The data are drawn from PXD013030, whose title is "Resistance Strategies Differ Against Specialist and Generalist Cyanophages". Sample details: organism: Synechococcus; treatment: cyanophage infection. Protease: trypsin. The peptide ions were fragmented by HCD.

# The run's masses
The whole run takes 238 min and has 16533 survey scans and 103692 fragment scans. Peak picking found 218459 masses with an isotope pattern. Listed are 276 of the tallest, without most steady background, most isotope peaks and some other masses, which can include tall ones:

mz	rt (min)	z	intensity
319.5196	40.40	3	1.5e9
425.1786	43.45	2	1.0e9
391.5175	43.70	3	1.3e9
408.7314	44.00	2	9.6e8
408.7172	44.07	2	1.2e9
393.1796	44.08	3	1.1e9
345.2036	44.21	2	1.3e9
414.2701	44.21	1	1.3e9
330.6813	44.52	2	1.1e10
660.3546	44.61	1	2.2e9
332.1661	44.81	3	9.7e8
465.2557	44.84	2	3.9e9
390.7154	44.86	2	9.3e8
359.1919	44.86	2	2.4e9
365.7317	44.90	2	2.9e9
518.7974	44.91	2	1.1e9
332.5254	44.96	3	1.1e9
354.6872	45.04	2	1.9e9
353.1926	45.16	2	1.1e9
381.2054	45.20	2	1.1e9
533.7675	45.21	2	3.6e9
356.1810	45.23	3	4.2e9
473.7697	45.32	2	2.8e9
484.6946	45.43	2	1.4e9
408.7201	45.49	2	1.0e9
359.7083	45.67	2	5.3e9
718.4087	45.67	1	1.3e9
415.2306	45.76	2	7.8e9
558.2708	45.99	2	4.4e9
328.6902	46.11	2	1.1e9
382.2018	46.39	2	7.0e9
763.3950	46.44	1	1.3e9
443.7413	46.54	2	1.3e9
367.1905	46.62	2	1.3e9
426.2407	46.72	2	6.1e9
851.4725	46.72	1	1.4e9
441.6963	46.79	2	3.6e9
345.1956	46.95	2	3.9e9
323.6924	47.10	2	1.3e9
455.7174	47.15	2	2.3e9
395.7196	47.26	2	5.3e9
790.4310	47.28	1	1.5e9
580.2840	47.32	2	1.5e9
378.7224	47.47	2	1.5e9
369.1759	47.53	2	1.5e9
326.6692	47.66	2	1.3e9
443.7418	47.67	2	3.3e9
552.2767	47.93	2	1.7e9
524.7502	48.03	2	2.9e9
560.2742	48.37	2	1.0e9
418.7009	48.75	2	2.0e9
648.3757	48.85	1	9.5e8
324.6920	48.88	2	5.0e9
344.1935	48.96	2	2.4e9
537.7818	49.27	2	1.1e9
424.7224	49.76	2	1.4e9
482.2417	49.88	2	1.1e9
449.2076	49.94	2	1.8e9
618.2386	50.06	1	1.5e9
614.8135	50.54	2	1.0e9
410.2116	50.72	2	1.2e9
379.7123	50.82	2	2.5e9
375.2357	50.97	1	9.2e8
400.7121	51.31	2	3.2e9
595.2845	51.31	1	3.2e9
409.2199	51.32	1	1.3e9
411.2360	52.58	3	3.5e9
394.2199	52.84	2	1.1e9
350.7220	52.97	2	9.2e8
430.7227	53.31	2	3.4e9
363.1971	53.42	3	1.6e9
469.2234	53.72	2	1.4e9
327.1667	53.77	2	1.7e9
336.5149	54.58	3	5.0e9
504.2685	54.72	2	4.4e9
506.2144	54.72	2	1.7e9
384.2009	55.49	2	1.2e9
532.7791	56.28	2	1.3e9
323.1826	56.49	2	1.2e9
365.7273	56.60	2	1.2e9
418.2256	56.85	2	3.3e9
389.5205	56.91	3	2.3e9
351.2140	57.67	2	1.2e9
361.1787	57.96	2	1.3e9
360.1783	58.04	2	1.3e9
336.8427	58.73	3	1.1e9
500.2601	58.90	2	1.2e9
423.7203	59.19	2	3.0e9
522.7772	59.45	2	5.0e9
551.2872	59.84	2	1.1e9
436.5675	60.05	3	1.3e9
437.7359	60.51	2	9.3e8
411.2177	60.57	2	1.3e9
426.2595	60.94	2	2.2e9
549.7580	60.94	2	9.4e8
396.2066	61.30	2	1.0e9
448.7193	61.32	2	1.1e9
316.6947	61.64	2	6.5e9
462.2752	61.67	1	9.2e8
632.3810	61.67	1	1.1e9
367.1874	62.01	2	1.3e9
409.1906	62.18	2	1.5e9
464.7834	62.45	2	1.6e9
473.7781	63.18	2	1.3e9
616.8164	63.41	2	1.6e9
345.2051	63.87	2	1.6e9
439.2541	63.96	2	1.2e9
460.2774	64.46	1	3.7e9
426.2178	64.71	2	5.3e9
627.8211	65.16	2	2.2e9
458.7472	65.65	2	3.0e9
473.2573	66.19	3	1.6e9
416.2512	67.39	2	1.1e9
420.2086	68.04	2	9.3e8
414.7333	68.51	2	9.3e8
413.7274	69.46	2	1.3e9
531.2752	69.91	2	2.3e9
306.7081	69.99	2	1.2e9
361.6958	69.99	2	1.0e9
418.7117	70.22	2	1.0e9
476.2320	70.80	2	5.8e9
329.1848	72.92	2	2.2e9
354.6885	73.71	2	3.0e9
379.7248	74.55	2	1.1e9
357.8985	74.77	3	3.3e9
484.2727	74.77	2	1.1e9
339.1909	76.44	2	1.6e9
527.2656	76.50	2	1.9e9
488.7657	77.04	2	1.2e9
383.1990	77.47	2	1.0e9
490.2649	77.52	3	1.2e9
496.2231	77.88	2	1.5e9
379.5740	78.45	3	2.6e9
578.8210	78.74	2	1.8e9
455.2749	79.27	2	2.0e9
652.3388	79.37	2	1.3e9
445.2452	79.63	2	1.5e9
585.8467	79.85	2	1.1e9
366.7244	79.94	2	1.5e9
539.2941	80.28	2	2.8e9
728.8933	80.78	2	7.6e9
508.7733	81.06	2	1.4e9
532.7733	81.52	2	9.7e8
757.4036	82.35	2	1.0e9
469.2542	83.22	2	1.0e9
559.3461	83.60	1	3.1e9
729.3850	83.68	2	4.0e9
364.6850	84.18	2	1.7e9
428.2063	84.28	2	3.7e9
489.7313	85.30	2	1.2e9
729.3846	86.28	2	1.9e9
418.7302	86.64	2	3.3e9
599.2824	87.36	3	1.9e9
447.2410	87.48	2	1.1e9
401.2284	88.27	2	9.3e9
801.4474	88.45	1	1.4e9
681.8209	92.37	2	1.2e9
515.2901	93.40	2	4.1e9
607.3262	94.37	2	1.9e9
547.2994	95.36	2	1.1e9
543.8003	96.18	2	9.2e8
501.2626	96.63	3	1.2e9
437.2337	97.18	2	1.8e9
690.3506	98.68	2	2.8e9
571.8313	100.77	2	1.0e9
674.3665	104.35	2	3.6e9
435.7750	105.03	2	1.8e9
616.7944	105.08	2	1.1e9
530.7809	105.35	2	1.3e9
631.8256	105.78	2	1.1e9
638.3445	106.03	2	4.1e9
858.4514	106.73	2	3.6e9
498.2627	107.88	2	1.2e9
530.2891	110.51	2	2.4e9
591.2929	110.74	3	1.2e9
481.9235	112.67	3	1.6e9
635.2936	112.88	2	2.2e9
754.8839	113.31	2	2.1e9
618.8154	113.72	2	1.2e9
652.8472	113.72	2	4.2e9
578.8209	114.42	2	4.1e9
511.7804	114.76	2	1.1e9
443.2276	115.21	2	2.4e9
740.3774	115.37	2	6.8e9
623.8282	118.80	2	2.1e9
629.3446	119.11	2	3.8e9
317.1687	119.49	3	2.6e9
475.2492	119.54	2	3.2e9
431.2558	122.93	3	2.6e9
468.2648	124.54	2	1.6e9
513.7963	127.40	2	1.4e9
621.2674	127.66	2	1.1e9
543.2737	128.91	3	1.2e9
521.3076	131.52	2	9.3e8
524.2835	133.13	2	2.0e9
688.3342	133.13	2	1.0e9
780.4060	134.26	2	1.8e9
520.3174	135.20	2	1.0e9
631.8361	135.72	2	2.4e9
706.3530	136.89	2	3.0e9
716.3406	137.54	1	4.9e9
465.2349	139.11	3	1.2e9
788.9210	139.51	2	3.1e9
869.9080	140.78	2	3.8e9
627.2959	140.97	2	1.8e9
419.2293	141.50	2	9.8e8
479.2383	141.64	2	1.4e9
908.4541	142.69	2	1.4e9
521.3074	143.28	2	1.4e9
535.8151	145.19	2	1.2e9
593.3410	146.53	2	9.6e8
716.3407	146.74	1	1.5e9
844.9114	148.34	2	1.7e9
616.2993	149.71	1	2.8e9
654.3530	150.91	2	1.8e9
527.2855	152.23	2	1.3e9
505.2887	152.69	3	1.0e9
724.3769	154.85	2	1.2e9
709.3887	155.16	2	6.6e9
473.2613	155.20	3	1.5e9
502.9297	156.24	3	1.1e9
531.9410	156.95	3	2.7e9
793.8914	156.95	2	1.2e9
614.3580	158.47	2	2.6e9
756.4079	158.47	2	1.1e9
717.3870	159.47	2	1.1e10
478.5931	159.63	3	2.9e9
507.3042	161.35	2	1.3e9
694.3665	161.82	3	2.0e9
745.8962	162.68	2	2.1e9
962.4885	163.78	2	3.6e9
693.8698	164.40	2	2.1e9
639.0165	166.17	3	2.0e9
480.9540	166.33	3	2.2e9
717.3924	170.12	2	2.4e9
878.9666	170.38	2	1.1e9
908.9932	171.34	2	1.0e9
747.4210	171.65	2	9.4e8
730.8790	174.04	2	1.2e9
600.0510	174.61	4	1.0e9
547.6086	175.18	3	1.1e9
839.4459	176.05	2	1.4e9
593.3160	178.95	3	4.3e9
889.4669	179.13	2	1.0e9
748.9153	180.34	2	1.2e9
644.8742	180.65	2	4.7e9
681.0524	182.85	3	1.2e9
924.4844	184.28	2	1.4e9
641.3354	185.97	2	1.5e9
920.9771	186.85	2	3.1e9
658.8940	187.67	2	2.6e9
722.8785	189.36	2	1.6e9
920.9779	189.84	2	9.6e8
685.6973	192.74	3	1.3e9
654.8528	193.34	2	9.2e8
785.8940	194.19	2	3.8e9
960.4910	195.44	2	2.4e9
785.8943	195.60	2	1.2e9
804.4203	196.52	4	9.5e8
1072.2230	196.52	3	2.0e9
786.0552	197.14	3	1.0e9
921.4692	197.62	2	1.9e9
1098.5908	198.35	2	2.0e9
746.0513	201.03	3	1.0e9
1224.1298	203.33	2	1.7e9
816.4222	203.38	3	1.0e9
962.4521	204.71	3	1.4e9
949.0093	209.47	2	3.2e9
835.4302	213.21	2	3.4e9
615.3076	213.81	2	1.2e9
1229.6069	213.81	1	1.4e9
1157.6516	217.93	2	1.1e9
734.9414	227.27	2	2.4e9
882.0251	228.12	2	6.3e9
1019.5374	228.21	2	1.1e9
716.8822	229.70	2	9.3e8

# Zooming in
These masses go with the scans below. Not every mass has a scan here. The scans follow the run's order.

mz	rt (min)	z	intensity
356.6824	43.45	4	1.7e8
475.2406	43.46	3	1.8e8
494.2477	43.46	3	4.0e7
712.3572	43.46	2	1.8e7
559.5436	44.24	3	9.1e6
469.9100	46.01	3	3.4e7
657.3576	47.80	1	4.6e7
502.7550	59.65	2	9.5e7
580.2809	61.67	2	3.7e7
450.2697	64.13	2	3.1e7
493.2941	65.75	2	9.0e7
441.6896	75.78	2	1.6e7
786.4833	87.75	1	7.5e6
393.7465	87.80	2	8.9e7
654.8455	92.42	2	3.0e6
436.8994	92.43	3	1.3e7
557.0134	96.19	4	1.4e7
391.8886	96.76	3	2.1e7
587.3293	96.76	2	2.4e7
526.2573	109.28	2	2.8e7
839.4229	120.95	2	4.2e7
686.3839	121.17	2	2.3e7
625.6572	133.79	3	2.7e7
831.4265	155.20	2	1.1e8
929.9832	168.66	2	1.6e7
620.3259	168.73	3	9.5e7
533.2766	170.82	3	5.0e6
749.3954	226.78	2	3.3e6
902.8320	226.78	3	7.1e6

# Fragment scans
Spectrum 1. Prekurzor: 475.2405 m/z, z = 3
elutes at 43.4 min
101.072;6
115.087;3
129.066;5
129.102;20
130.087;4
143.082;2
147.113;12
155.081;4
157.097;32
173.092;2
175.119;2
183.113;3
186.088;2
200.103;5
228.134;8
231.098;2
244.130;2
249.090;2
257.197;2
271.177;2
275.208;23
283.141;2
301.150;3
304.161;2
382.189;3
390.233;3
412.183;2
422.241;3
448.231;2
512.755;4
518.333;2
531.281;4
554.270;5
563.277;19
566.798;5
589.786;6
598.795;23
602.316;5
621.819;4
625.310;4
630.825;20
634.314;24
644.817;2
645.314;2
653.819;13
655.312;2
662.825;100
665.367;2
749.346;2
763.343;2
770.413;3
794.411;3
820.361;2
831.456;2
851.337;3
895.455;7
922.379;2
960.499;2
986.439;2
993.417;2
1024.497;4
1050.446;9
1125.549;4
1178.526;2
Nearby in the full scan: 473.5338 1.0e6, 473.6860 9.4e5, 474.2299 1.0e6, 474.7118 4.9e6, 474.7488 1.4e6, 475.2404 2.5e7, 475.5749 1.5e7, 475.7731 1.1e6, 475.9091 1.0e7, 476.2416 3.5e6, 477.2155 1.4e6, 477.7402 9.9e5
Peak labels:
y1 +K	147.113
y2 +K	275.208
y3 +D	390.233
y4 +K	518.333
y5 +M[+15.9949]	665.367
y6 +E	794.411
y7 +T	895.455
y7^2	448.231
y8 +E	1024.497
y8^2	512.755
y9 +T	1125.549
y9^2	563.277
y10^2 +A	598.795
y11^2 +A	634.314
y12^2 +G	662.825
b2 +VG	157.097
b3 +A	228.134
y1-NH3	130.087
y2-H2O	257.197
y7-CH4SO	831.456
y8-CH4SO	960.499
y9-CH4SO^2	531.281
y9-H2O^2	554.270
y10-CH4SO^2	566.798
y10-H2O^2	589.786
y11-CH4SO^2	602.316
y11-H2O^2	625.310
y12-CH4SO^2	630.825
y12-H2O^2	653.819
a2	129.102
int GA-CO	101.072
int AA-CO	115.087
int GA	129.066
int AA	143.082
int AT-H2O	155.081
int AT	173.092
int GAA	200.103
int TE	231.098
int KD	244.130
int GAAT	301.150
Best match: VGAATETEM[+15.9949]KDKK (very high, 99%)

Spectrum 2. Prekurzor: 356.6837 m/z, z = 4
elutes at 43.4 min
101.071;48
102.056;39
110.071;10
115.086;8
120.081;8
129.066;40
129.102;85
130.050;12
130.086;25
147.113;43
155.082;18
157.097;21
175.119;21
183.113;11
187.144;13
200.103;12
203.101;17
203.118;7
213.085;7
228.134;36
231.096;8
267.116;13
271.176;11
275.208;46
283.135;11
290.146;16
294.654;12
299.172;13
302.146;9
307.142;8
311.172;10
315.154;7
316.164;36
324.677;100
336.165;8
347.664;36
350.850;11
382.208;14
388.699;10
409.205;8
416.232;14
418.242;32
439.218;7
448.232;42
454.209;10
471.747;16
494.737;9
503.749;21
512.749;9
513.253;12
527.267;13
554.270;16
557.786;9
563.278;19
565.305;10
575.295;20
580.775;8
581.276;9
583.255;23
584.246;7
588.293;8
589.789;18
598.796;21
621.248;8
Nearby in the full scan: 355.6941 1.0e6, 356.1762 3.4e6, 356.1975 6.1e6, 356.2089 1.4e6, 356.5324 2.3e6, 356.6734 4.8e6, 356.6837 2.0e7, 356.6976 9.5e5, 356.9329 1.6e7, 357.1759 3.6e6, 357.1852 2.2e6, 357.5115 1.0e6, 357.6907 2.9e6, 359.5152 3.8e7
Same neutral mass as scan 1, in a different charge state and at about the same time. The peaks in common include scan 1's b2, b3, y1, y2, y7^2, y8^2, y9^2 and y10^2.
Peak labels:
y1 +K	147.113
y2 +K	275.208
y7^2	448.232
y8^2 +E	512.749
y9^2 +T	563.278
y10^2 +A	598.796
b2 +VG	157.097
b3 +A	228.134
b4 +A	299.172
y1-NH3	130.086
y5-NH3^2	324.677
y6-H2O^2	388.699
y7-CH4SO^2	416.232
y8-H2O^2	503.749
y9-H2O^2	554.270
y10-H2O^2	589.789
b5-H2O	382.208
a2	129.102
a4	271.176
int GA-CO	101.071
int GA	129.066
int GAA	200.103
int TE-CO	203.101
int TE-H2O	213.085
int TE	231.096
imm E	102.056
y8^2 13C	513.253
Best match: VGAATETEM[+15.9949]KDKK (very high, 99%)

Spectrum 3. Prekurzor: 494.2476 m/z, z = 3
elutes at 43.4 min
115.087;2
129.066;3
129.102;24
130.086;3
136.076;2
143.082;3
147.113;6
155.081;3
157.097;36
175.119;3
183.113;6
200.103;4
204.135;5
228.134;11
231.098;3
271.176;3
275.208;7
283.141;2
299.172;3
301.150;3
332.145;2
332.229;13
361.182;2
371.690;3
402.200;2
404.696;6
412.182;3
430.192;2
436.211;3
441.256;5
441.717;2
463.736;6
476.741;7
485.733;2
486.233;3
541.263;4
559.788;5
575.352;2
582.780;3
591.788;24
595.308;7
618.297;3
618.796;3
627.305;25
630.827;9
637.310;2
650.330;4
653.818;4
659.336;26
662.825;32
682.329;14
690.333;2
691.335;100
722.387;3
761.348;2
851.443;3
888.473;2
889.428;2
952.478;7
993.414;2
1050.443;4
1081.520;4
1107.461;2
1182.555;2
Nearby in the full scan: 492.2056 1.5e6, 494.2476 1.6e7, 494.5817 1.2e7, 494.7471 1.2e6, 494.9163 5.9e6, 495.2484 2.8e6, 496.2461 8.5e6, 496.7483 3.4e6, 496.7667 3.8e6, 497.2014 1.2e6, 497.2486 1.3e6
Peak labels:
y1 +K	147.113
y2 +K	275.208
y4 +K[+57.0215]D	575.352
y5 +M[+15.9949]	722.387
y7 +TE	952.478
y7^2	476.741
y8 +E	1081.520
y8^2	541.263
y9^2 +T	591.788
y10^2 +A	627.305
y11^2 +A	662.825
y12^2 +G	691.335
b2 +VG	157.097
b3 +A	228.134
b4 +A	299.172
y1-NH3	130.086
y7-CH4SO	888.473
y9-CH4SO^2	559.788
y9-H2O^2	582.780
y10-CH4SO^2	595.308
y10-H2O^2	618.297
y10-NH3^2	618.796
y11-CH4SO^2	630.827
y11-H2O^2	653.818
y12-CH4SO^2	659.336
y12-H2O^2	682.329
a2	129.102
a4	271.176
int AA-CO	115.087
int GA	129.066
int AA	143.082
int GAA	200.103
int TE	231.098
int K[+57.0215]D	301.150
int TET	332.145
Best match: VGAATETEM[+15.9949]K[+57.0215]DKK (very low, 35%); VGAATETEM[+15.9949]KDK[+57.0215]K (very low, 30%); VGAATETEM[+15.9949]KD[+57.0215]KK (very low, 10%); something unlisted (very low, 25%)
The peaks do not settle the modification site.

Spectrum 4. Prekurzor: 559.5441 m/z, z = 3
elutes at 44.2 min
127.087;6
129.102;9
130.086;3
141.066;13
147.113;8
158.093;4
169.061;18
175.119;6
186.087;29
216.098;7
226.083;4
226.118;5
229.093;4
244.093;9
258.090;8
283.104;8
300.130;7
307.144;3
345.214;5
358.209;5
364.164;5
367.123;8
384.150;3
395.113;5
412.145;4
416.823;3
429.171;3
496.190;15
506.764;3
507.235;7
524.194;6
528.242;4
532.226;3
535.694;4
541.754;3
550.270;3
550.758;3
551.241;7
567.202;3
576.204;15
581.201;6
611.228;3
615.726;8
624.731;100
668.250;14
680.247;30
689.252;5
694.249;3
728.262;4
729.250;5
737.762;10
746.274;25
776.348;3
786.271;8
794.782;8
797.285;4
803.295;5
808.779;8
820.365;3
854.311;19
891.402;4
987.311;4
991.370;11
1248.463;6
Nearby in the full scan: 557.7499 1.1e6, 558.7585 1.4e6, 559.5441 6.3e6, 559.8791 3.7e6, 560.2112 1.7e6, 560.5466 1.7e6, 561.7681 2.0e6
Peak labels:
y1 +K	147.113
y2 +C[+57.0215]	307.144
y3 +G	364.164
y4 +C[+57.0215]	524.194
y5 +S	611.228
y6 +G	668.250
y7 +E	797.285
y8 +G	854.311
y9 +H	991.370
y9^2	496.190
y10^2 +C[+57.0215]	576.204
y11 +P	1248.463
y11^2	624.731
y12^2 +E	689.252
y13^2 +N	746.274
y14^2 +N	803.295
b2 +AN	186.087
b3 +N	300.130
b4 +E	429.171
y1-H2O	129.102
y1-NH3	130.086
y10-H2O^2	567.202
y11-H2O^2	615.726
y12-H2O^2	680.247
y13-NH3^2	737.762
y14-NH3^2	794.782
b2-NH3	169.061
b3-NH3	283.104
b4-NH3	412.145
a2	158.093
int NE-CO	216.098
int NE-H2O	226.083
int NN	229.093
int NE	244.093
int PC[+57.0215]	258.090
Best match: ANNEPC[+57.0215]HGEGSC[+57.0215]GC[+57.0215]K (very high, 99%)

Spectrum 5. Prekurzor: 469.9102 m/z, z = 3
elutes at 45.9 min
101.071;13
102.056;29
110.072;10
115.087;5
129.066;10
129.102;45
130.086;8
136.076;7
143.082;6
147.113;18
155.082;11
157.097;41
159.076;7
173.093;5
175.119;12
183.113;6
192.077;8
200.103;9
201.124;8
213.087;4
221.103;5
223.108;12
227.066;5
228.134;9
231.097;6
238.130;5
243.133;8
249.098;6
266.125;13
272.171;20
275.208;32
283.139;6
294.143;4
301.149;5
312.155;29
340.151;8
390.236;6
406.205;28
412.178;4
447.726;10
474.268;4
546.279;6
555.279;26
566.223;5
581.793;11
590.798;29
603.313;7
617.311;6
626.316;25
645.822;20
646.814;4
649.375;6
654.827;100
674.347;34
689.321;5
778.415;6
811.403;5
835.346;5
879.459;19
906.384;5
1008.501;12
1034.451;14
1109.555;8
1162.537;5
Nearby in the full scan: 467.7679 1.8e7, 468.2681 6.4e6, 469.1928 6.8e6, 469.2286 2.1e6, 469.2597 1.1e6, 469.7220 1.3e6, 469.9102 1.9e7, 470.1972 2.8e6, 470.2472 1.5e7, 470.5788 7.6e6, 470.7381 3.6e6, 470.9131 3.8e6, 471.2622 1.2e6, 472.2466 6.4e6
Relative to scan 1, the neutral mass is about 15.99 Da lighter. Shared peaks include scan 1's b2, b3, y1, y2 and y3. Moved by the same mass: scan 1's y5 to 649.375, y6 to 778.415, y7 to 879.459, y8 to 1008.501, y9 to 1109.555.
Peak labels:
y1 +K	147.113
y2 +K	275.208
y3 +D	390.236
y5 +MK	649.375
y6 +E	778.415
y7 +T	879.459
y8 +E	1008.501
y9 +T	1109.555
y9^2	555.279
y10^2 +A	590.798
y11^2 +A	626.316
y12^2 +G	654.827
b2 +VG	157.097
b3 +A	228.134
y1-NH3	130.086
y9-H2O^2	546.279
y10-H2O^2	581.793
y11-H2O^2	617.311
y12-H2O^2	645.822
a2	129.102
int GA-CO	101.071
int AA-CO	115.087
int GA	129.066
int AA	143.082
int AT-H2O	155.082
int AT	173.093
int GAA	200.103
int TE-H2O	213.087
int TE	231.097
int GAAT	301.149
imm E	102.056
Best match: VGAATETEMKDKK (very high, 99%)

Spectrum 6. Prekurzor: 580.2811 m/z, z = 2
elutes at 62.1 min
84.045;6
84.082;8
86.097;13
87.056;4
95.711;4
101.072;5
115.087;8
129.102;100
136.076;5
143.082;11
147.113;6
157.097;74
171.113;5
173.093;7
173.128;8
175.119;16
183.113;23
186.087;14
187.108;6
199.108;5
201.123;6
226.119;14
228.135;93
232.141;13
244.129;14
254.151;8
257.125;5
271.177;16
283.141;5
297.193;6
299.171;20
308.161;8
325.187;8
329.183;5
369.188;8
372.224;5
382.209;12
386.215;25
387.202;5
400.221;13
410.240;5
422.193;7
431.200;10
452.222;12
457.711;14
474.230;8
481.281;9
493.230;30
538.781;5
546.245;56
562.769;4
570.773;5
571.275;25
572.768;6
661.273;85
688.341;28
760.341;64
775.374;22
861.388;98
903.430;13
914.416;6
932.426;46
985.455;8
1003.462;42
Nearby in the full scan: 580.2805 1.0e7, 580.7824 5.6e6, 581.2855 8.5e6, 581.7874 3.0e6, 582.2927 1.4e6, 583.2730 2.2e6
Peak labels:
y1 +R	175.119
y3 +PN	386.215
y4 +C[+57.0215]	546.245
y5 +D	661.273
y6 +V	760.341
y7 +T	861.388
y7^2	431.200
y8 +A	932.426
y9 +A	1003.462
b2 +GV	157.097
b3 +A	228.135
b4 +A	299.171
b5 +T	400.221
y3-NH3	369.188
y7-H2O^2	422.193
y8-H2O	914.416
y8-H2O^2	457.711
y9-H2O^2	493.230
b5-H2O	382.209
b6-H2O	481.281
a2	129.102
a4	271.177
a5	372.224
p-H2O^2	571.275
int AA-CO	115.087
int AA	143.082
int VA	171.113
int AT	173.093
int TV-CO	173.128
int TV-H2O	183.113
int TV	201.123
int AAT-H2O	226.119
int AAT	244.129
imm N	87.056
Best match: GVAATVDC[+57.0215]PNR (very high, 99%)

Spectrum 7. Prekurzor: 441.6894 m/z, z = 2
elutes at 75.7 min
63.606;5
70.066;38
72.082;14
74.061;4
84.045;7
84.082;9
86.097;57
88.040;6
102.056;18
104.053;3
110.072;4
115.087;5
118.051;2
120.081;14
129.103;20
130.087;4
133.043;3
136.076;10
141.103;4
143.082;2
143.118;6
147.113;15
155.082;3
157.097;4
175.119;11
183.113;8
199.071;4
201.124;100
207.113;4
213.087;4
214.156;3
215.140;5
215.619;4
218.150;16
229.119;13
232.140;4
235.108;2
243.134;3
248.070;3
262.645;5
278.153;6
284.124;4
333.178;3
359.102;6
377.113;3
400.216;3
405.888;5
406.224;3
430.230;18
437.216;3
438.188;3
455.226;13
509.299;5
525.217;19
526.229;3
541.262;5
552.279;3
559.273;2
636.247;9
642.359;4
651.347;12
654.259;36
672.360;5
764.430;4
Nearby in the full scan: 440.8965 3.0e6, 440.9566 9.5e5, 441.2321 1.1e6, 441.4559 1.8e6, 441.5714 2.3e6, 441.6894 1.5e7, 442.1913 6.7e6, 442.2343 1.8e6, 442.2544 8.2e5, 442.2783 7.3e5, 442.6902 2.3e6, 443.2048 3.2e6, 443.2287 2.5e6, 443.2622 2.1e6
Peak labels:
y1 +K	147.113
y2 +M	278.153
y3 +C[+57.0215]	438.188
y4 +S	525.217
y5 +E	654.259
b2 +DL	229.119
y1-H2O	129.103
y1-NH3	130.087
y5-H2O	636.247
a1	88.040
a2	201.124
int LE-CO	215.140
int LE	243.134
int SC[+57.0215]	248.070
int ESC[+57.0215]-H2O	359.102
int ESC[+57.0215]	377.113
imm E-H2O	84.045
imm K-NH3	84.082
imm L/I	86.097
imm E	102.056
imm M	104.053
imm C(cam)	133.043
Best match: DLESC[+57.0215]MK (very high, 99%)

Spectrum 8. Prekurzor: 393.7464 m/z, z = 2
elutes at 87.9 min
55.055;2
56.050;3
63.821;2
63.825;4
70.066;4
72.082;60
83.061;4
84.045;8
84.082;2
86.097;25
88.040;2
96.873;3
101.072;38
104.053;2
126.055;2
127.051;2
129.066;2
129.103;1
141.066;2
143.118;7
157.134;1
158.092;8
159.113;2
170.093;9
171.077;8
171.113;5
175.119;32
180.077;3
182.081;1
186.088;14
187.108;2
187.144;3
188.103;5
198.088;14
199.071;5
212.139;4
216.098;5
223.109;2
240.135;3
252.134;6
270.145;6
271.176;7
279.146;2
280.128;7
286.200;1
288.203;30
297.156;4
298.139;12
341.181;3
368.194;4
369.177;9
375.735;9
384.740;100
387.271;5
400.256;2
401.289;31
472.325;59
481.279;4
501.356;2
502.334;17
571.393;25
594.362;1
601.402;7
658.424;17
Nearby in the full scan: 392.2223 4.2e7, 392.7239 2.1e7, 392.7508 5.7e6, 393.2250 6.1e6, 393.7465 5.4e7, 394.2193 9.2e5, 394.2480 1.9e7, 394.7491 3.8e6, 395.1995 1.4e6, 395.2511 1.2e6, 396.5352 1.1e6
Peak labels:
y1 +R	175.119
y2 +L	288.203
y3 +L	401.289
y4 +A	472.325
y5 +V	571.393
y5^2	286.200
y6 +S	658.424
b2 +QS	216.098
y1-NH3	158.092
y2-NH3	271.176
b2-H2O	198.088
b2-NH3	199.071
b3-H2O	297.156
b3-NH3	298.139
b4-H2O	368.194
b4-NH3	369.177
b5-H2O	481.279
b6-H2O	594.362
a1	101.072
a2	188.103
p-H2O^2	384.740
int VA-CO	143.118
int SV-CO	159.113
int VA	171.113
int SV	187.108
imm V	72.082
imm Q-NH3	84.045
imm L/I	86.097
Best match: QSVALLR (very high, 99%)

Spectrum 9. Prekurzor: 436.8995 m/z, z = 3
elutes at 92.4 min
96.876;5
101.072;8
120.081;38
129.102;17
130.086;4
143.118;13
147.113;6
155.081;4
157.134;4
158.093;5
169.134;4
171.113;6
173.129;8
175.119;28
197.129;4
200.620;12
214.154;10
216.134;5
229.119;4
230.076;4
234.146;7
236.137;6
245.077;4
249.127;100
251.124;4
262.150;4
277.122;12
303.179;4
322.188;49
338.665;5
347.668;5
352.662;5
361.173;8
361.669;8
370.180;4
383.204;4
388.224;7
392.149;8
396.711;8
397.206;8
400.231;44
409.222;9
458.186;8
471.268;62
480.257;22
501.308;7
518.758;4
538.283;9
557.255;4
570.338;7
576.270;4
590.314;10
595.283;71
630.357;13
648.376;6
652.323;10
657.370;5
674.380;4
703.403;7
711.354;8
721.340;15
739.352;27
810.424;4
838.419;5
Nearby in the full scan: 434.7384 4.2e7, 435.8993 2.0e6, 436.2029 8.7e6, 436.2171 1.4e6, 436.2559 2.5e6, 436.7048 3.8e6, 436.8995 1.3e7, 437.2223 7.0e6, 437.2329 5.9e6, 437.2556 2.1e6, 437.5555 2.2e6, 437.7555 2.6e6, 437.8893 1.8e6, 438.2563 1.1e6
Peak labels:
y1 +R	175.119
y2 +Q	303.179
y3 +P	400.231
y3^2	200.620
y4 +A	471.268
y4^2	236.137
y5 +V	570.338
y6 +S	657.370
b4	538.283
b5 +N	652.323
b6 +S	739.352
b6^2	370.180
b7 +V	838.419
y1-NH3	158.093
y3-NH3	383.204
b6-H2O	721.340
b6-H2O^2	361.173
b6-NH3^2	361.669
a6	711.354
a7	810.424
imm Q	101.072
imm F	120.081
Best match: SRFFNSVAPQR (very high, 99%)

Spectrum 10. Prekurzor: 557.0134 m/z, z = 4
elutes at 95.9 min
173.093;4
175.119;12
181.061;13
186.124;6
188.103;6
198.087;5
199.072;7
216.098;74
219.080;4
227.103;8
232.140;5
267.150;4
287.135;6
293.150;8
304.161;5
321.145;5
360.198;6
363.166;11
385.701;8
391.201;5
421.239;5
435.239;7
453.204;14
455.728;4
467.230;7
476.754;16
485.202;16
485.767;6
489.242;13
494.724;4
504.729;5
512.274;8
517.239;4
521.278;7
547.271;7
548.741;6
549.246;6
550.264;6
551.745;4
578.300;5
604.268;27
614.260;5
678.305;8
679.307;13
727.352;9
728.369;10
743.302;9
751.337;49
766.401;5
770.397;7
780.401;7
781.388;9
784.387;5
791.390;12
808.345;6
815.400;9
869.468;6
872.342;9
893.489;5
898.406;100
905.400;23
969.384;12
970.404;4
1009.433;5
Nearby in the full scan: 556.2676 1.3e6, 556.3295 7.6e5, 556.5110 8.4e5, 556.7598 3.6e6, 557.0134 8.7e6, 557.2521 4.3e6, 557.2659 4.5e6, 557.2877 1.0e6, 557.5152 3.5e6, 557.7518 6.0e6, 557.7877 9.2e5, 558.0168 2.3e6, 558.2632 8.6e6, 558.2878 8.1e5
Peak labels:
y1 +R	175.119
y2 +E	304.161
y3 +Y	467.230
y4 +M[+15.9949]	614.260
y5 +E	743.302
y6 +E	872.342
y7 +P	969.384
y7^2	485.202
b6	770.397
b6^2	385.701
b7 +V	869.468
b7^2	435.239
b8^2 +T	485.767
b9^2 +A	521.278
b10^2 +N	578.300
y2-NH3	287.135
y4-CH4SO	550.264
y5-CH4SO	679.307
y6-CH4SO	808.345
y7-CH4SO	905.400
y7-CH4SO^2	453.204
b8-H2O^2	476.754
b9-H2O^2	512.274
int YLN	391.201
Best match: K[+57.0215]GHYLNVTANTPEEM[+15.9949]YER (very low, 35%); [+57.0215]-KGHYLNVTANTPEEM[+15.9949]YER (very low, 25%); KGH[+57.0215]YLNVTANTPEEM[+15.9949]YER (very low, 15%); something unlisted (very low, 25%)
The peaks do not settle the modification site.

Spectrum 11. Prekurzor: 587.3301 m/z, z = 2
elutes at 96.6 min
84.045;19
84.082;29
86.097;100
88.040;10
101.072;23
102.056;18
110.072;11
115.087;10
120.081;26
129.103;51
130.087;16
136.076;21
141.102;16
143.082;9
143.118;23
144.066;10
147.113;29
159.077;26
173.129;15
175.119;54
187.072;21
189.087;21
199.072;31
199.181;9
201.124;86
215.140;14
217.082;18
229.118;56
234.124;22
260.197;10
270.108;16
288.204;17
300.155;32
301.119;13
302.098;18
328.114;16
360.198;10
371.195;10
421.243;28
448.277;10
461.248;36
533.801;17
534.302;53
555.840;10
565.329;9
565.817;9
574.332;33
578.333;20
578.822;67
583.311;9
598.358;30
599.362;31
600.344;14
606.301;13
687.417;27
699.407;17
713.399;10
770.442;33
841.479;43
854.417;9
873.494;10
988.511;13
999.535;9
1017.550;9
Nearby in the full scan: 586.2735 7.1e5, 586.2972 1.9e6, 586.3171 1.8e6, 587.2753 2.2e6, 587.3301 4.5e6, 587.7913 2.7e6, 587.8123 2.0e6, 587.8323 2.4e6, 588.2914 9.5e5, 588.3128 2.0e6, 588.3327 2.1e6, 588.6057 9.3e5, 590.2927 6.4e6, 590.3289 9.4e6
Peak labels:
y1 +R	175.119
y3 +AN	360.198
y4 +T	461.248
y5 +I	574.332
y9	1017.550
b9	999.535
p-NH3^2	578.822
imm L/I	86.097
Best match: RGWTVITANR (very high, 99%)

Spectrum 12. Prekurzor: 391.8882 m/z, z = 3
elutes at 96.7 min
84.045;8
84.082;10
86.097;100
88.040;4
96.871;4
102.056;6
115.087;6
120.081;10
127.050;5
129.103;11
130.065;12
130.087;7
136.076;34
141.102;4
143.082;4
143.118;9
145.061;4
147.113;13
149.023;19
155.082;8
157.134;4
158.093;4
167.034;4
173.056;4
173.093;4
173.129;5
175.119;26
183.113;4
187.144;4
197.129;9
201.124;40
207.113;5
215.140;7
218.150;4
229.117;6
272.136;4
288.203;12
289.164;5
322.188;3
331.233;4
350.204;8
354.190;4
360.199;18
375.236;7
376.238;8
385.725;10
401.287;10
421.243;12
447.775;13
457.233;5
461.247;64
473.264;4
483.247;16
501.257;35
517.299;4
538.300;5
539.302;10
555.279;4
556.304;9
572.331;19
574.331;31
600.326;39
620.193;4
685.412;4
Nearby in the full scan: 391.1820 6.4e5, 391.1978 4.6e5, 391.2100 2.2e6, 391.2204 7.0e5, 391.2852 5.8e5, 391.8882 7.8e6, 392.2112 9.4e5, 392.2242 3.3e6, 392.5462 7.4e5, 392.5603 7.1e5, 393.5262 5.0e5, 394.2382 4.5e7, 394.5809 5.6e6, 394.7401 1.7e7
Same neutral mass as scan 11, in a different charge state and at about the same time. The peaks in common include scan 11's y1, y3, y4 and y5.
Peak labels:
y1 +R	175.119
y2 +N	289.164
y3 +A	360.199
y4 +T	461.247
y5 +I	574.331
b4	501.257
b5 +V	600.326
y1-NH3	158.093
y2-NH3	272.136
b4-H2O	483.247
a4	473.264
a5	572.331
int TA-H2O	155.082
int TA	173.093
int TV-CO	173.129
int TV-H2O	183.113
int IT-CO	187.144
int IT-H2O	197.129
int TV	201.124
int IT	215.140
imm L/I	86.097
Best match: RGWTVITANR (very high, 99%)

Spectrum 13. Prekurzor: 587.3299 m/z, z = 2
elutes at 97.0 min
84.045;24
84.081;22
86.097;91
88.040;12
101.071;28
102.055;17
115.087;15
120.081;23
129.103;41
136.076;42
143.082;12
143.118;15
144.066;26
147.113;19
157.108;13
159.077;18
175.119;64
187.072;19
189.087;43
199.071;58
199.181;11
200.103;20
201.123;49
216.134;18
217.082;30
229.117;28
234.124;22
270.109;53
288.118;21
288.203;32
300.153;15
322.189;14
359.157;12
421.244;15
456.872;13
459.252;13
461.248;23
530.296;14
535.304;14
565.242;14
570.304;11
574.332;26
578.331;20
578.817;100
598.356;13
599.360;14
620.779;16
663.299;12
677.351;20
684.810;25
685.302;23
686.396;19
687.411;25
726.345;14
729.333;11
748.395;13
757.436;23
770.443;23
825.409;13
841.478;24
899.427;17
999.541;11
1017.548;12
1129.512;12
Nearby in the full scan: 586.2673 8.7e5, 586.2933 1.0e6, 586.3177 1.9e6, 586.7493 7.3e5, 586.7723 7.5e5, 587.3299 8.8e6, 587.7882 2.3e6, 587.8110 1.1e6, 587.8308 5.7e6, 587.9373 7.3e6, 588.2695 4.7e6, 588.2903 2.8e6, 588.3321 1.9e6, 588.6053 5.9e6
Same precursor as scan 11 and at about the same time. Shared peaks include scan 11's b9, y1, y4, y5 and y9.
Peak labels:
y1 +R	175.119
y4 +TAN	461.248
y5 +I	574.332
y9	1017.548
b9	999.541
y1-H2O	157.108
p-NH3^2	578.817
imm L/I	86.097
Best match: RGWTVITANR (high, 90%)

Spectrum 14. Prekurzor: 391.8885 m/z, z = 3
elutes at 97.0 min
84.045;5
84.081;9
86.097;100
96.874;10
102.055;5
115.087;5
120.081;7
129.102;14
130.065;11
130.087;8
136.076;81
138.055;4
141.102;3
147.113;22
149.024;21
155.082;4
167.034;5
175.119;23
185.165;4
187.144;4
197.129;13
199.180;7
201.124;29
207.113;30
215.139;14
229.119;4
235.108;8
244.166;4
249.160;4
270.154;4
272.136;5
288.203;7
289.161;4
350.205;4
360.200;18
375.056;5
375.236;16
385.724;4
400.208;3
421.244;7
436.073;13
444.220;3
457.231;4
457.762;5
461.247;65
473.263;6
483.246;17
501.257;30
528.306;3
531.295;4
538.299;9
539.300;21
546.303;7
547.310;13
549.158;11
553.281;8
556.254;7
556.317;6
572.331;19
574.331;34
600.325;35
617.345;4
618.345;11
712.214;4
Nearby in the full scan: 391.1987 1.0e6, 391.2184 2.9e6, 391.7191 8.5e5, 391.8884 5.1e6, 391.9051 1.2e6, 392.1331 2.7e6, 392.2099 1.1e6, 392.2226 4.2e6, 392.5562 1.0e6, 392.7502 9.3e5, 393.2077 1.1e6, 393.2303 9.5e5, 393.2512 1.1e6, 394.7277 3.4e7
Same precursor as scan 12 and at about the same time. Recurring here: that scan's b4, b5, y1, y2, y3, y4 and y5.
Peak labels:
y1 +R	175.119
y2 +N	289.161
y3 +A	360.200
y4 +T	461.247
y5 +I	574.331
b3 +RGW	400.208
b4 +T	501.257
b5 +V	600.325
y2-NH3	272.136
y4-NH3	444.220
y5-H2O	556.317
b4-H2O	483.246
a4	473.263
a5	572.331
imm L/I	86.097
Best match: RGWTVITANR (very high, 99%)

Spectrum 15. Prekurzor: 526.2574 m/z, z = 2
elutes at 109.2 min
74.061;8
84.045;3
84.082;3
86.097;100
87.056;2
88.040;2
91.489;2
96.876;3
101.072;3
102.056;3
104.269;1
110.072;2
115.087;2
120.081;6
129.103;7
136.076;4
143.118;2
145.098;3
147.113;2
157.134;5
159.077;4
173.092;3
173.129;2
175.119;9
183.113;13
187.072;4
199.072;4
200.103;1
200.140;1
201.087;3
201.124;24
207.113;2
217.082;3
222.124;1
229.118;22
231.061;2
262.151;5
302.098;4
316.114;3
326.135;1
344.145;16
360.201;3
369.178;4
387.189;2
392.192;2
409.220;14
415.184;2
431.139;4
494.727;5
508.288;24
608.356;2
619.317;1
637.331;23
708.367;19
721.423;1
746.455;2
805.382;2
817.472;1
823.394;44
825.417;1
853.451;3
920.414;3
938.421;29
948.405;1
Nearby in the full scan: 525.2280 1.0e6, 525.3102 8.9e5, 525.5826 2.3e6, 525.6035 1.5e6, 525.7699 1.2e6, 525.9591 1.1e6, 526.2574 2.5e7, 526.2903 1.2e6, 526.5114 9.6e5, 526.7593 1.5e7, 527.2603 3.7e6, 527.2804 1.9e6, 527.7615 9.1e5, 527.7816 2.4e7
Peak labels:
y1 +R	175.119
y2 +S	262.151
y3 +F	409.220
y4 +V	508.288
y5 +E	637.331
y6 +A	708.367
y7 +D	823.394
y8 +D	938.421
b2 +LD	229.118
b3 +D	344.145
b4 +A	415.184
y3-NH3	392.192
y5-H2O	619.317
y7-H2O	805.382
y8-H2O	920.414
b3-H2O	326.135
a2	201.124
a4	387.189
int DA-CO	159.077
int AE-CO	173.092
int DA	187.072
int AE	201.087
int DD	231.061
int DDA	302.098
int DAE	316.114
int DDAE	431.139
imm E-H2O	84.045
imm L/I	86.097
imm D	88.040
imm E	102.056
imm F	120.081
Best match: LDDAEVFSR (very high, 99%)

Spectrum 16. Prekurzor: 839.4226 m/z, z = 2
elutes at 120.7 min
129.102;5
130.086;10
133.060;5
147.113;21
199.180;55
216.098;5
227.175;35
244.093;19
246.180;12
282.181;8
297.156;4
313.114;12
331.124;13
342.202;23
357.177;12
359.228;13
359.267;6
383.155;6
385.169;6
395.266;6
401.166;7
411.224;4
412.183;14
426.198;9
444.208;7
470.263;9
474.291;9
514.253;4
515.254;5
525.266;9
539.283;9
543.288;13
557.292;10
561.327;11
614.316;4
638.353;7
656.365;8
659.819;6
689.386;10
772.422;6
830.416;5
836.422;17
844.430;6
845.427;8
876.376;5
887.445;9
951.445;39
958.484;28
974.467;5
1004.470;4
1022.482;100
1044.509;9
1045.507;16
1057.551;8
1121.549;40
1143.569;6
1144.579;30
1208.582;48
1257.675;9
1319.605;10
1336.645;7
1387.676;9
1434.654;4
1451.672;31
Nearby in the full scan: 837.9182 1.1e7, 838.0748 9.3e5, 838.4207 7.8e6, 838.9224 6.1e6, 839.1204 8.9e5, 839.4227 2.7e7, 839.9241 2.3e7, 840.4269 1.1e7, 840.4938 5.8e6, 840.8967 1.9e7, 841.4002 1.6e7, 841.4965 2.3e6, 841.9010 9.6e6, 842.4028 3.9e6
Peak labels:
y1 +K	147.113
y2 +V	246.180
y3 +L	359.267
y4 +D	474.291
y5 +S	561.327
y6 +Q	689.386
y7 +M[+15.9949]	836.422
y8 +D	951.445
y9 +A	1022.482
y10 +V	1121.549
y11 +S	1208.582
y12 +Q	1336.645
y13 +D	1451.672
b2 +IL	227.175
b3 +D	342.202
b4 +Q	470.263
b5 +S	557.292
b6 +V	656.365
y1-H2O	129.102
y1-NH3	130.086
y7-CH4SO	772.422
y8-CH4SO	887.445
y9-CH4SO	958.484
y9-H2O	1004.470
y10-CH4SO	1057.551
y11-CH4SO	1144.579
y12-NH3	1319.605
y12-H2O^2	659.819
y13-CH4SO	1387.676
y13-NH3	1434.654
b5-H2O	539.283
b6-H2O	638.353
a2	199.180
p-H2O^2	830.416
int QS	216.098
int DQ	244.093
int DQS-H2O	313.114
int DQS	331.124
int LDQ	357.177
int LDQS	444.208
Best match: ILDQSVADM[+15.9949]QSDLVK (very high, 99%)

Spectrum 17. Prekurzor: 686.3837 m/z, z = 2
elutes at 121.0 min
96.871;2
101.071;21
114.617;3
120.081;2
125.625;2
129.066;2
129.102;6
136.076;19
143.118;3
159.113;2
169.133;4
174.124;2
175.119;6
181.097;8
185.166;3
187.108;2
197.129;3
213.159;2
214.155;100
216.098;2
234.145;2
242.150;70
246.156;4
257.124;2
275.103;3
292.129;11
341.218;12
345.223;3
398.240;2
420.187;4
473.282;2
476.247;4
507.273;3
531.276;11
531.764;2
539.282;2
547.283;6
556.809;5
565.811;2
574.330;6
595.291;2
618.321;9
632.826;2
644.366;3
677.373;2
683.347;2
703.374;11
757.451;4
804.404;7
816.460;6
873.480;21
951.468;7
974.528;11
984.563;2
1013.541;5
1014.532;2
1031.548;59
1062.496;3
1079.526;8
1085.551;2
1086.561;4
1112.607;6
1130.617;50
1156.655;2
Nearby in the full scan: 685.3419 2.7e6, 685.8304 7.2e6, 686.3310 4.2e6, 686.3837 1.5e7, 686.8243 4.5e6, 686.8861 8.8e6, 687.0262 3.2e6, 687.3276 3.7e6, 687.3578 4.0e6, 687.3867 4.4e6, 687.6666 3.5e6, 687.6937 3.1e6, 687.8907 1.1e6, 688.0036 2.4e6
Peak labels:
y1 +R	175.119
y2 +A	246.156
y3 +V	345.223
y4 +Q	473.282
y5 +T	574.330
y6 +E	703.374
y7 +L	816.460
y8 +G	873.480
y9 +T	974.528
y10 +G	1031.548
y11 +V	1130.617
y11^2	565.811
b1 +[+57.0215]-A	129.066
b2 +L	242.150
b3 +V	341.218
b4 +G	398.240
y10-H2O	1013.541
y10-H2O^2	507.273
y11-H2O	1112.607
y11-H2O^2	556.809
a1	101.071
a2	214.155
p-H2O^2	677.373
int LV-CO	185.166
int LV	213.159
int GTG	216.098
Best match: [+57.0215]-ALVGTGLETQVAR (moderate, 75%); something unlisted (very low, 25%)

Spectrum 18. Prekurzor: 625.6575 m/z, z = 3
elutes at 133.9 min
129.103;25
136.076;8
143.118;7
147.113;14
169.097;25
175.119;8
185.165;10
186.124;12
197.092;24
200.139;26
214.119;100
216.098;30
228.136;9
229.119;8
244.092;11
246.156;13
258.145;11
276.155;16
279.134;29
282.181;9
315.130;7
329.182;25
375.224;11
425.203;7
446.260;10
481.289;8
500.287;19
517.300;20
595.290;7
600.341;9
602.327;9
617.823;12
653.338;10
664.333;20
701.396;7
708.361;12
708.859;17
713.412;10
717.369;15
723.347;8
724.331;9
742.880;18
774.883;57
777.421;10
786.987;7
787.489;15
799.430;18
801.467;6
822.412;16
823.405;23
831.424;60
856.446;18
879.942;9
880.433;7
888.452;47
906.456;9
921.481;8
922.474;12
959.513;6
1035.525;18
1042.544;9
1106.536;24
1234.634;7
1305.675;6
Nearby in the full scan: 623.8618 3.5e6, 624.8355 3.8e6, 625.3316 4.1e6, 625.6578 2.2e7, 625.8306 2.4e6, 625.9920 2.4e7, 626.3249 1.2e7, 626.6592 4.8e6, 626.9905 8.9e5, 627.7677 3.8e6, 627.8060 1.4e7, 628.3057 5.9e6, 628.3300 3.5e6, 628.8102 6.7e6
Peak labels:
y1 +K	147.113
y2 +E	276.155
y3 +V	375.224
y4 +A	446.260
y5 +A	517.300
y6 +M[+15.9949]	664.333
y7 +L	777.421
y8 +E	906.456
y10 +AE	1106.536
y11 +K	1234.634
y11^2	617.823
y12 +A	1305.675
y12^2	653.338
y13^2 +Q	717.369
y14^2 +D	774.883
y15^2 +I	831.424
y16^2 +N	888.452
b2 +VN	214.119
y1-H2O	129.103
y2-H2O	258.145
y10-CH4SO	1042.544
y13-H2O^2	708.361
y13-NH3^2	708.859
y14-CH4SO^2	742.880
y15-CH4SO^2	799.430
y15-H2O^2	822.412
y16-CH4SO^2	856.446
y16-NH3^2	879.942
b2-NH3	197.092
b4-NH3	425.203
a2	186.124
int AK	200.139
int DQ-CO	216.098
int NI	228.136
int ID	229.119
int DQ	244.092
int DQA	315.130
int KAE	329.182
Best match: VNIDQAKAEELM[+15.9949]AAVEK (very high, 99%)

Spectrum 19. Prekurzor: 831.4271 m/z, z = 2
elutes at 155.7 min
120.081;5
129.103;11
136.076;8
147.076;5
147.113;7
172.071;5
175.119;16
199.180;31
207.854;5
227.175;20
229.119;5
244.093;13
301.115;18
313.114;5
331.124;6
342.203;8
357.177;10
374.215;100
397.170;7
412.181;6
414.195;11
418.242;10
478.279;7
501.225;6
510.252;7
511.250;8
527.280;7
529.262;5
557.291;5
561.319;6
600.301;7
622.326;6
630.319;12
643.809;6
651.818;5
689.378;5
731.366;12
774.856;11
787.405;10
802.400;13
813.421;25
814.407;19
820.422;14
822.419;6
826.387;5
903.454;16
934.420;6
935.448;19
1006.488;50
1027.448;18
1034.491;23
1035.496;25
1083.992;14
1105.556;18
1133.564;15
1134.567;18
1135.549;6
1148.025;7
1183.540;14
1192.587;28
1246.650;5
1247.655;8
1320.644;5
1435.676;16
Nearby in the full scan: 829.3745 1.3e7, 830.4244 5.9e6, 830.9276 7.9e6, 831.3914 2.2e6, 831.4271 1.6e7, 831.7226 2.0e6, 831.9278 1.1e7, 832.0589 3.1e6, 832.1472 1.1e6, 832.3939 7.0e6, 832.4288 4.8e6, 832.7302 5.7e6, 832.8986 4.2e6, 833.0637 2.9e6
Against scan 16, the neutral mass is about 15.99 Da lighter. Shared peaks include that scan's b2, b3, b5, y1, y5 and y6. Shifted by that mass: scan 16's y7 to 820.422, y8 to 935.448, y9 to 1006.488, y10 to 1105.556, y11 to 1192.587.
Peak labels:
y1 +K	147.113
y5	561.319
y6 +Q	689.378
y7 +M	820.422
y8 +D	935.448
y9 +A	1006.488
y10 +V	1105.556
y11 +S	1192.587
y12 +Q	1320.644
y13 +D	1435.676
b2 +IL	227.175
b3 +D	342.203
b5 +QS	557.291
y1-H2O	129.103
y12-H2O^2	651.818
a2	199.180
p-H2O^2	822.419
int DQS-H2O	313.114
int DQS	331.124
int LDQ	357.177
Best match: ILDQSVADMQSDLVK (very high, 99%)

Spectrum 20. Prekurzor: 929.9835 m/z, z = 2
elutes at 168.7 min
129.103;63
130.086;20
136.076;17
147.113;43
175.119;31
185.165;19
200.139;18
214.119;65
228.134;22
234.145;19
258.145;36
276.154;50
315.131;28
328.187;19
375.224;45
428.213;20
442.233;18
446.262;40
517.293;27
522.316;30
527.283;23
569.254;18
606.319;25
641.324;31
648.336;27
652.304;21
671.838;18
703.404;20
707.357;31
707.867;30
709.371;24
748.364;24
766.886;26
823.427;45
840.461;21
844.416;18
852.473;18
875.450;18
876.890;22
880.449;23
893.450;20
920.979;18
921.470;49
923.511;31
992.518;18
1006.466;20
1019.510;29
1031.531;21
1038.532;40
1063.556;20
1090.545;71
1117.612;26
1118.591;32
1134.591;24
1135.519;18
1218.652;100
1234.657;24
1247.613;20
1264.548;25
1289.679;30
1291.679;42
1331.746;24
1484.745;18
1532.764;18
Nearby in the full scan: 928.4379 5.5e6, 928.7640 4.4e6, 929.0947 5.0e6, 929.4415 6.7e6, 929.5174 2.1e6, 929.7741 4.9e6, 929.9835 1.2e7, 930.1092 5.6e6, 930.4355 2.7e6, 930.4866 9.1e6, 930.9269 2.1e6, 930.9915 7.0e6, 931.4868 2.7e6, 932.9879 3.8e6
Relative to scan 18, this peptide measures about 16.00 Da lighter. Recurring here: that scan's b2, y1, y2, y3, y4 and y5. Shifted by that mass, divided by the ion's charge: scan 18's y6 to 648.336, y10 to 1090.545, y11 to 1218.652, y12 to 1289.679, y13^2 to 709.371.
Peak labels:
y1 +K	147.113
y2 +E	276.154
y3 +V	375.224
y4 +A	446.262
y5 +A	517.293
y6 +M	648.336
y9 +EEL	1019.510
y10 +A	1090.545
y11 +K	1218.652
y12 +A	1289.679
y13^2 +Q	709.371
y14 +D	1532.764
y14^2	766.886
y15^2 +I	823.427
y16^2 +N	880.449
b2 +VN	214.119
b4 +ID	442.233
b6 +QA	641.324
b8 +KA	840.461
b11^2 +EEL	606.319
b12^2 +M	671.838
b13^2 +A	707.357
b14 +A	1484.745
y1-H2O	129.103
y1-NH3	130.086
y2-H2O	258.145
p-H2O^2	920.979
p-NH3^2	921.470
int AK	200.139
int NI	228.134
int DQA	315.131
int IDQA	428.213
Best match: VNIDQAKAEELMAAVEK (very high, 99%)

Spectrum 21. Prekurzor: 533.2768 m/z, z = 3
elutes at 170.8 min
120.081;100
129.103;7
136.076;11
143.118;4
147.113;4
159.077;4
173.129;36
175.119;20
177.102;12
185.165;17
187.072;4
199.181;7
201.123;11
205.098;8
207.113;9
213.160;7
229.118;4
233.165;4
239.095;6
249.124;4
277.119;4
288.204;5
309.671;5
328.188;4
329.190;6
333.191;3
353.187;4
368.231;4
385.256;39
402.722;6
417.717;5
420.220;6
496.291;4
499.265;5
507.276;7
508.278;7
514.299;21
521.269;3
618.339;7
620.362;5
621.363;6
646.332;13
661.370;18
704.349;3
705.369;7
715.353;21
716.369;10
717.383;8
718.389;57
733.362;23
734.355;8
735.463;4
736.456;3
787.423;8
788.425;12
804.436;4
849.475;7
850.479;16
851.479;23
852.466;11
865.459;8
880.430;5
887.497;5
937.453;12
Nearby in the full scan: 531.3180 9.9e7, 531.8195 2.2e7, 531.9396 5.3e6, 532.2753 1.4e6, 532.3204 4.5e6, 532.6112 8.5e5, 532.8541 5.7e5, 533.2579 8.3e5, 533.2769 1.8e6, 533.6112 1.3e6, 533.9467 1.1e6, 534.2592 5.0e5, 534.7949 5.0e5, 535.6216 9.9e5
Peak labels:
y1 +R	175.119
y2 +I	288.204
y3 +P	385.256
y4 +E	514.299
y5 +F	661.370
y6 +G	718.389
y7 +F	865.459
b5	499.265
b6 +F	646.332
b7 +S	733.362
b8 +F	880.430
b9 +G	937.453
y3-NH3	368.231
y4-H2O	496.291
y13-NH3^2	734.355
b7-H2O	715.353
a6	618.339
a7	705.369
int GF-CO	177.102
int GF	205.098
int FE-CO	249.124
int FE	277.119
imm F	120.081
Best match: LRDGGFSFGFEPIR (very high, 99%)

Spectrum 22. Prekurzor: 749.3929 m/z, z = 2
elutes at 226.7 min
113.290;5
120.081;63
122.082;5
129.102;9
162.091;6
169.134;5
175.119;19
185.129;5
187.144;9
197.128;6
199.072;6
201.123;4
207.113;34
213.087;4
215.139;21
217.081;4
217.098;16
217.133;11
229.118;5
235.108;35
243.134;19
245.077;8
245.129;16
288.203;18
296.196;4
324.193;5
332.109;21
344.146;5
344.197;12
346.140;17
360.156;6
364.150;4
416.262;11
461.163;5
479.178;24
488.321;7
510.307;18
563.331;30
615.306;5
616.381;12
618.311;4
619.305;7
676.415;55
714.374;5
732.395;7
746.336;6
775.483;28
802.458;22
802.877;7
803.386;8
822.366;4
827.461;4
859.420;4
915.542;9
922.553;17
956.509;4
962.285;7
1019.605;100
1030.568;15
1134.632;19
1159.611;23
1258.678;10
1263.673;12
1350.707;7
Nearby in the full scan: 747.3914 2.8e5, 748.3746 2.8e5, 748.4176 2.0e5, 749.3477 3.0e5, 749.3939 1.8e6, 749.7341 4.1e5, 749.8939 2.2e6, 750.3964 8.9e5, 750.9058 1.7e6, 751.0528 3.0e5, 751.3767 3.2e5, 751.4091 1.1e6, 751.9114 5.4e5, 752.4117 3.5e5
Peak labels:
y1 +R	175.119
y2 +L	288.203
y3 +Q	416.262
y4 +F	563.331
y5 +L	676.415
y6 +V	775.483
y7 +F	922.553
y8 +P	1019.605
y8^2	510.307
y9 +D	1134.632
y10 +E	1263.673
y11 +S	1350.707
b2 +FS	235.108
b3 +E	364.150
b4 +D	479.178
b7 +PFV	822.366
b2-H2O	217.098
b3-H2O	346.140
b4-H2O	461.163
a2	207.113
int SE-H2O	199.072
int DP	213.087
int SE	217.081
int PF-CO	217.133
int ED	245.077
int PF	245.129
int SED	332.109
int PFV	344.197
int DPF	360.156
imm F	120.081
Best match: FSEDPFVLFQLR (very high, 99%)

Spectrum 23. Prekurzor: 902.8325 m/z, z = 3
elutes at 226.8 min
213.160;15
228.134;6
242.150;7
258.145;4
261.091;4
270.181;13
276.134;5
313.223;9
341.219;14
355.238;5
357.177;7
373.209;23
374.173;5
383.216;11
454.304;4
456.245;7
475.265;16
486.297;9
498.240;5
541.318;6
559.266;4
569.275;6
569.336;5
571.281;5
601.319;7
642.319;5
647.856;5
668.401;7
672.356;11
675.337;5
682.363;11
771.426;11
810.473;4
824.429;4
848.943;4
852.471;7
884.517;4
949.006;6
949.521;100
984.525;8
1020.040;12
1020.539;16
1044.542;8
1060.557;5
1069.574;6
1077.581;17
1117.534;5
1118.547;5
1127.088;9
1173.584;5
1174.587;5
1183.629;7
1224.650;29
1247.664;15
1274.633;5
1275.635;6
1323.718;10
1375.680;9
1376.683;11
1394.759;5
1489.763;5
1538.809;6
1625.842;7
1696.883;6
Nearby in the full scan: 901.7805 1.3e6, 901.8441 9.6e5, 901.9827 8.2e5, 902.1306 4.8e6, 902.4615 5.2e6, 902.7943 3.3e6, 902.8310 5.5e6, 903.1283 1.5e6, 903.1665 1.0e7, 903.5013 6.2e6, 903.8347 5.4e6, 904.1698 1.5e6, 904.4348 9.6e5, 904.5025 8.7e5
Peak labels:
y3 +AHR	383.216
y4 +D	498.240
y5 +A	569.275
y6 +L	682.363
y8 +GL	852.471
y9 +P	949.521
y9^2	475.265
y10 +Q	1077.581
y11 +F	1224.650
y12 +V	1323.718
y13 +A	1394.759
y15 +GS	1538.809
y16 +S	1625.842
y17 +A	1696.883
y17^2	848.943
y19^2 +SL	949.006
y20^2 +A	984.525
y21^2 +A	1020.040
y22^2 +V	1069.574
y23^2 +D	1127.088
y24^2 +L	1183.629
y26^2 +GA	1247.664
b2 +LV	213.160
b3 +G	270.181
b4 +A	341.219
b5 +L	454.304
b6 +D	569.336
b7 +V	668.401
b9 +AA	810.473
y10-NH3	1060.557
a4	313.223
int VGA	228.134
int GAL	242.150
int SAV	258.145
int FQ	276.134
int GALD	357.177
y21^2 13C	1020.539
Best match: LVGALDVAASLASGSAVFQPGLLADAHR (high, 90%)

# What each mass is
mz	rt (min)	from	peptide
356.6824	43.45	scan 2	VGAATETEM[+15.9949]KDKK
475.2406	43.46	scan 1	VGAATETEM[+15.9949]KDKK
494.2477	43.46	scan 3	VGAATETEM[+15.9949]K[+57.0215]DKK (only a guess)
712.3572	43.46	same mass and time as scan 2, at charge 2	VGAATETEM[+15.9949]KDKK
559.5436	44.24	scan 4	ANNEPC[+57.0215]HGEGSC[+57.0215]GC[+57.0215]K
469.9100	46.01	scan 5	VGAATETEMKDKK
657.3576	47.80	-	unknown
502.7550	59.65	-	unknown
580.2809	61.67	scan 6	GVAATVDC[+57.0215]PNR
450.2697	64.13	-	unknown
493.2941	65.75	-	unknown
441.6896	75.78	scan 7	DLESC[+57.0215]MK
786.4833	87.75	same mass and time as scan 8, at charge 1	QSVALLR
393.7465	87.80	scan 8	QSVALLR
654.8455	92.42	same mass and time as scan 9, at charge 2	SRFFNSVAPQR
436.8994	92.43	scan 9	SRFFNSVAPQR
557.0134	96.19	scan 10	K[+57.0215]GHYLNVTANTPEEM[+15.9949]YER (only a guess)
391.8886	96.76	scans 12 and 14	RGWTVITANR
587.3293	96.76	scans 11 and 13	RGWTVITANR
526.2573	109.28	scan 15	LDDAEVFSR
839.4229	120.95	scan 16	ILDQSVADM[+15.9949]QSDLVK
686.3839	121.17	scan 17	[+57.0215]-ALVGTGLETQVAR (uncertain)
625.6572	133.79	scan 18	VNIDQAKAEELM[+15.9949]AAVEK
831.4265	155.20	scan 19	ILDQSVADMQSDLVK
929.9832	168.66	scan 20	VNIDQAKAEELMAAVEK
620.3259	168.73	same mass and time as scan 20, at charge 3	VNIDQAKAEELMAAVEK
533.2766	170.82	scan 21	LRDGGFSFGFEPIR
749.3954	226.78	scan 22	FSEDPFVLFQLR
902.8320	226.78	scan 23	LVGALDVAASLASGSAVFQPGLLADAHR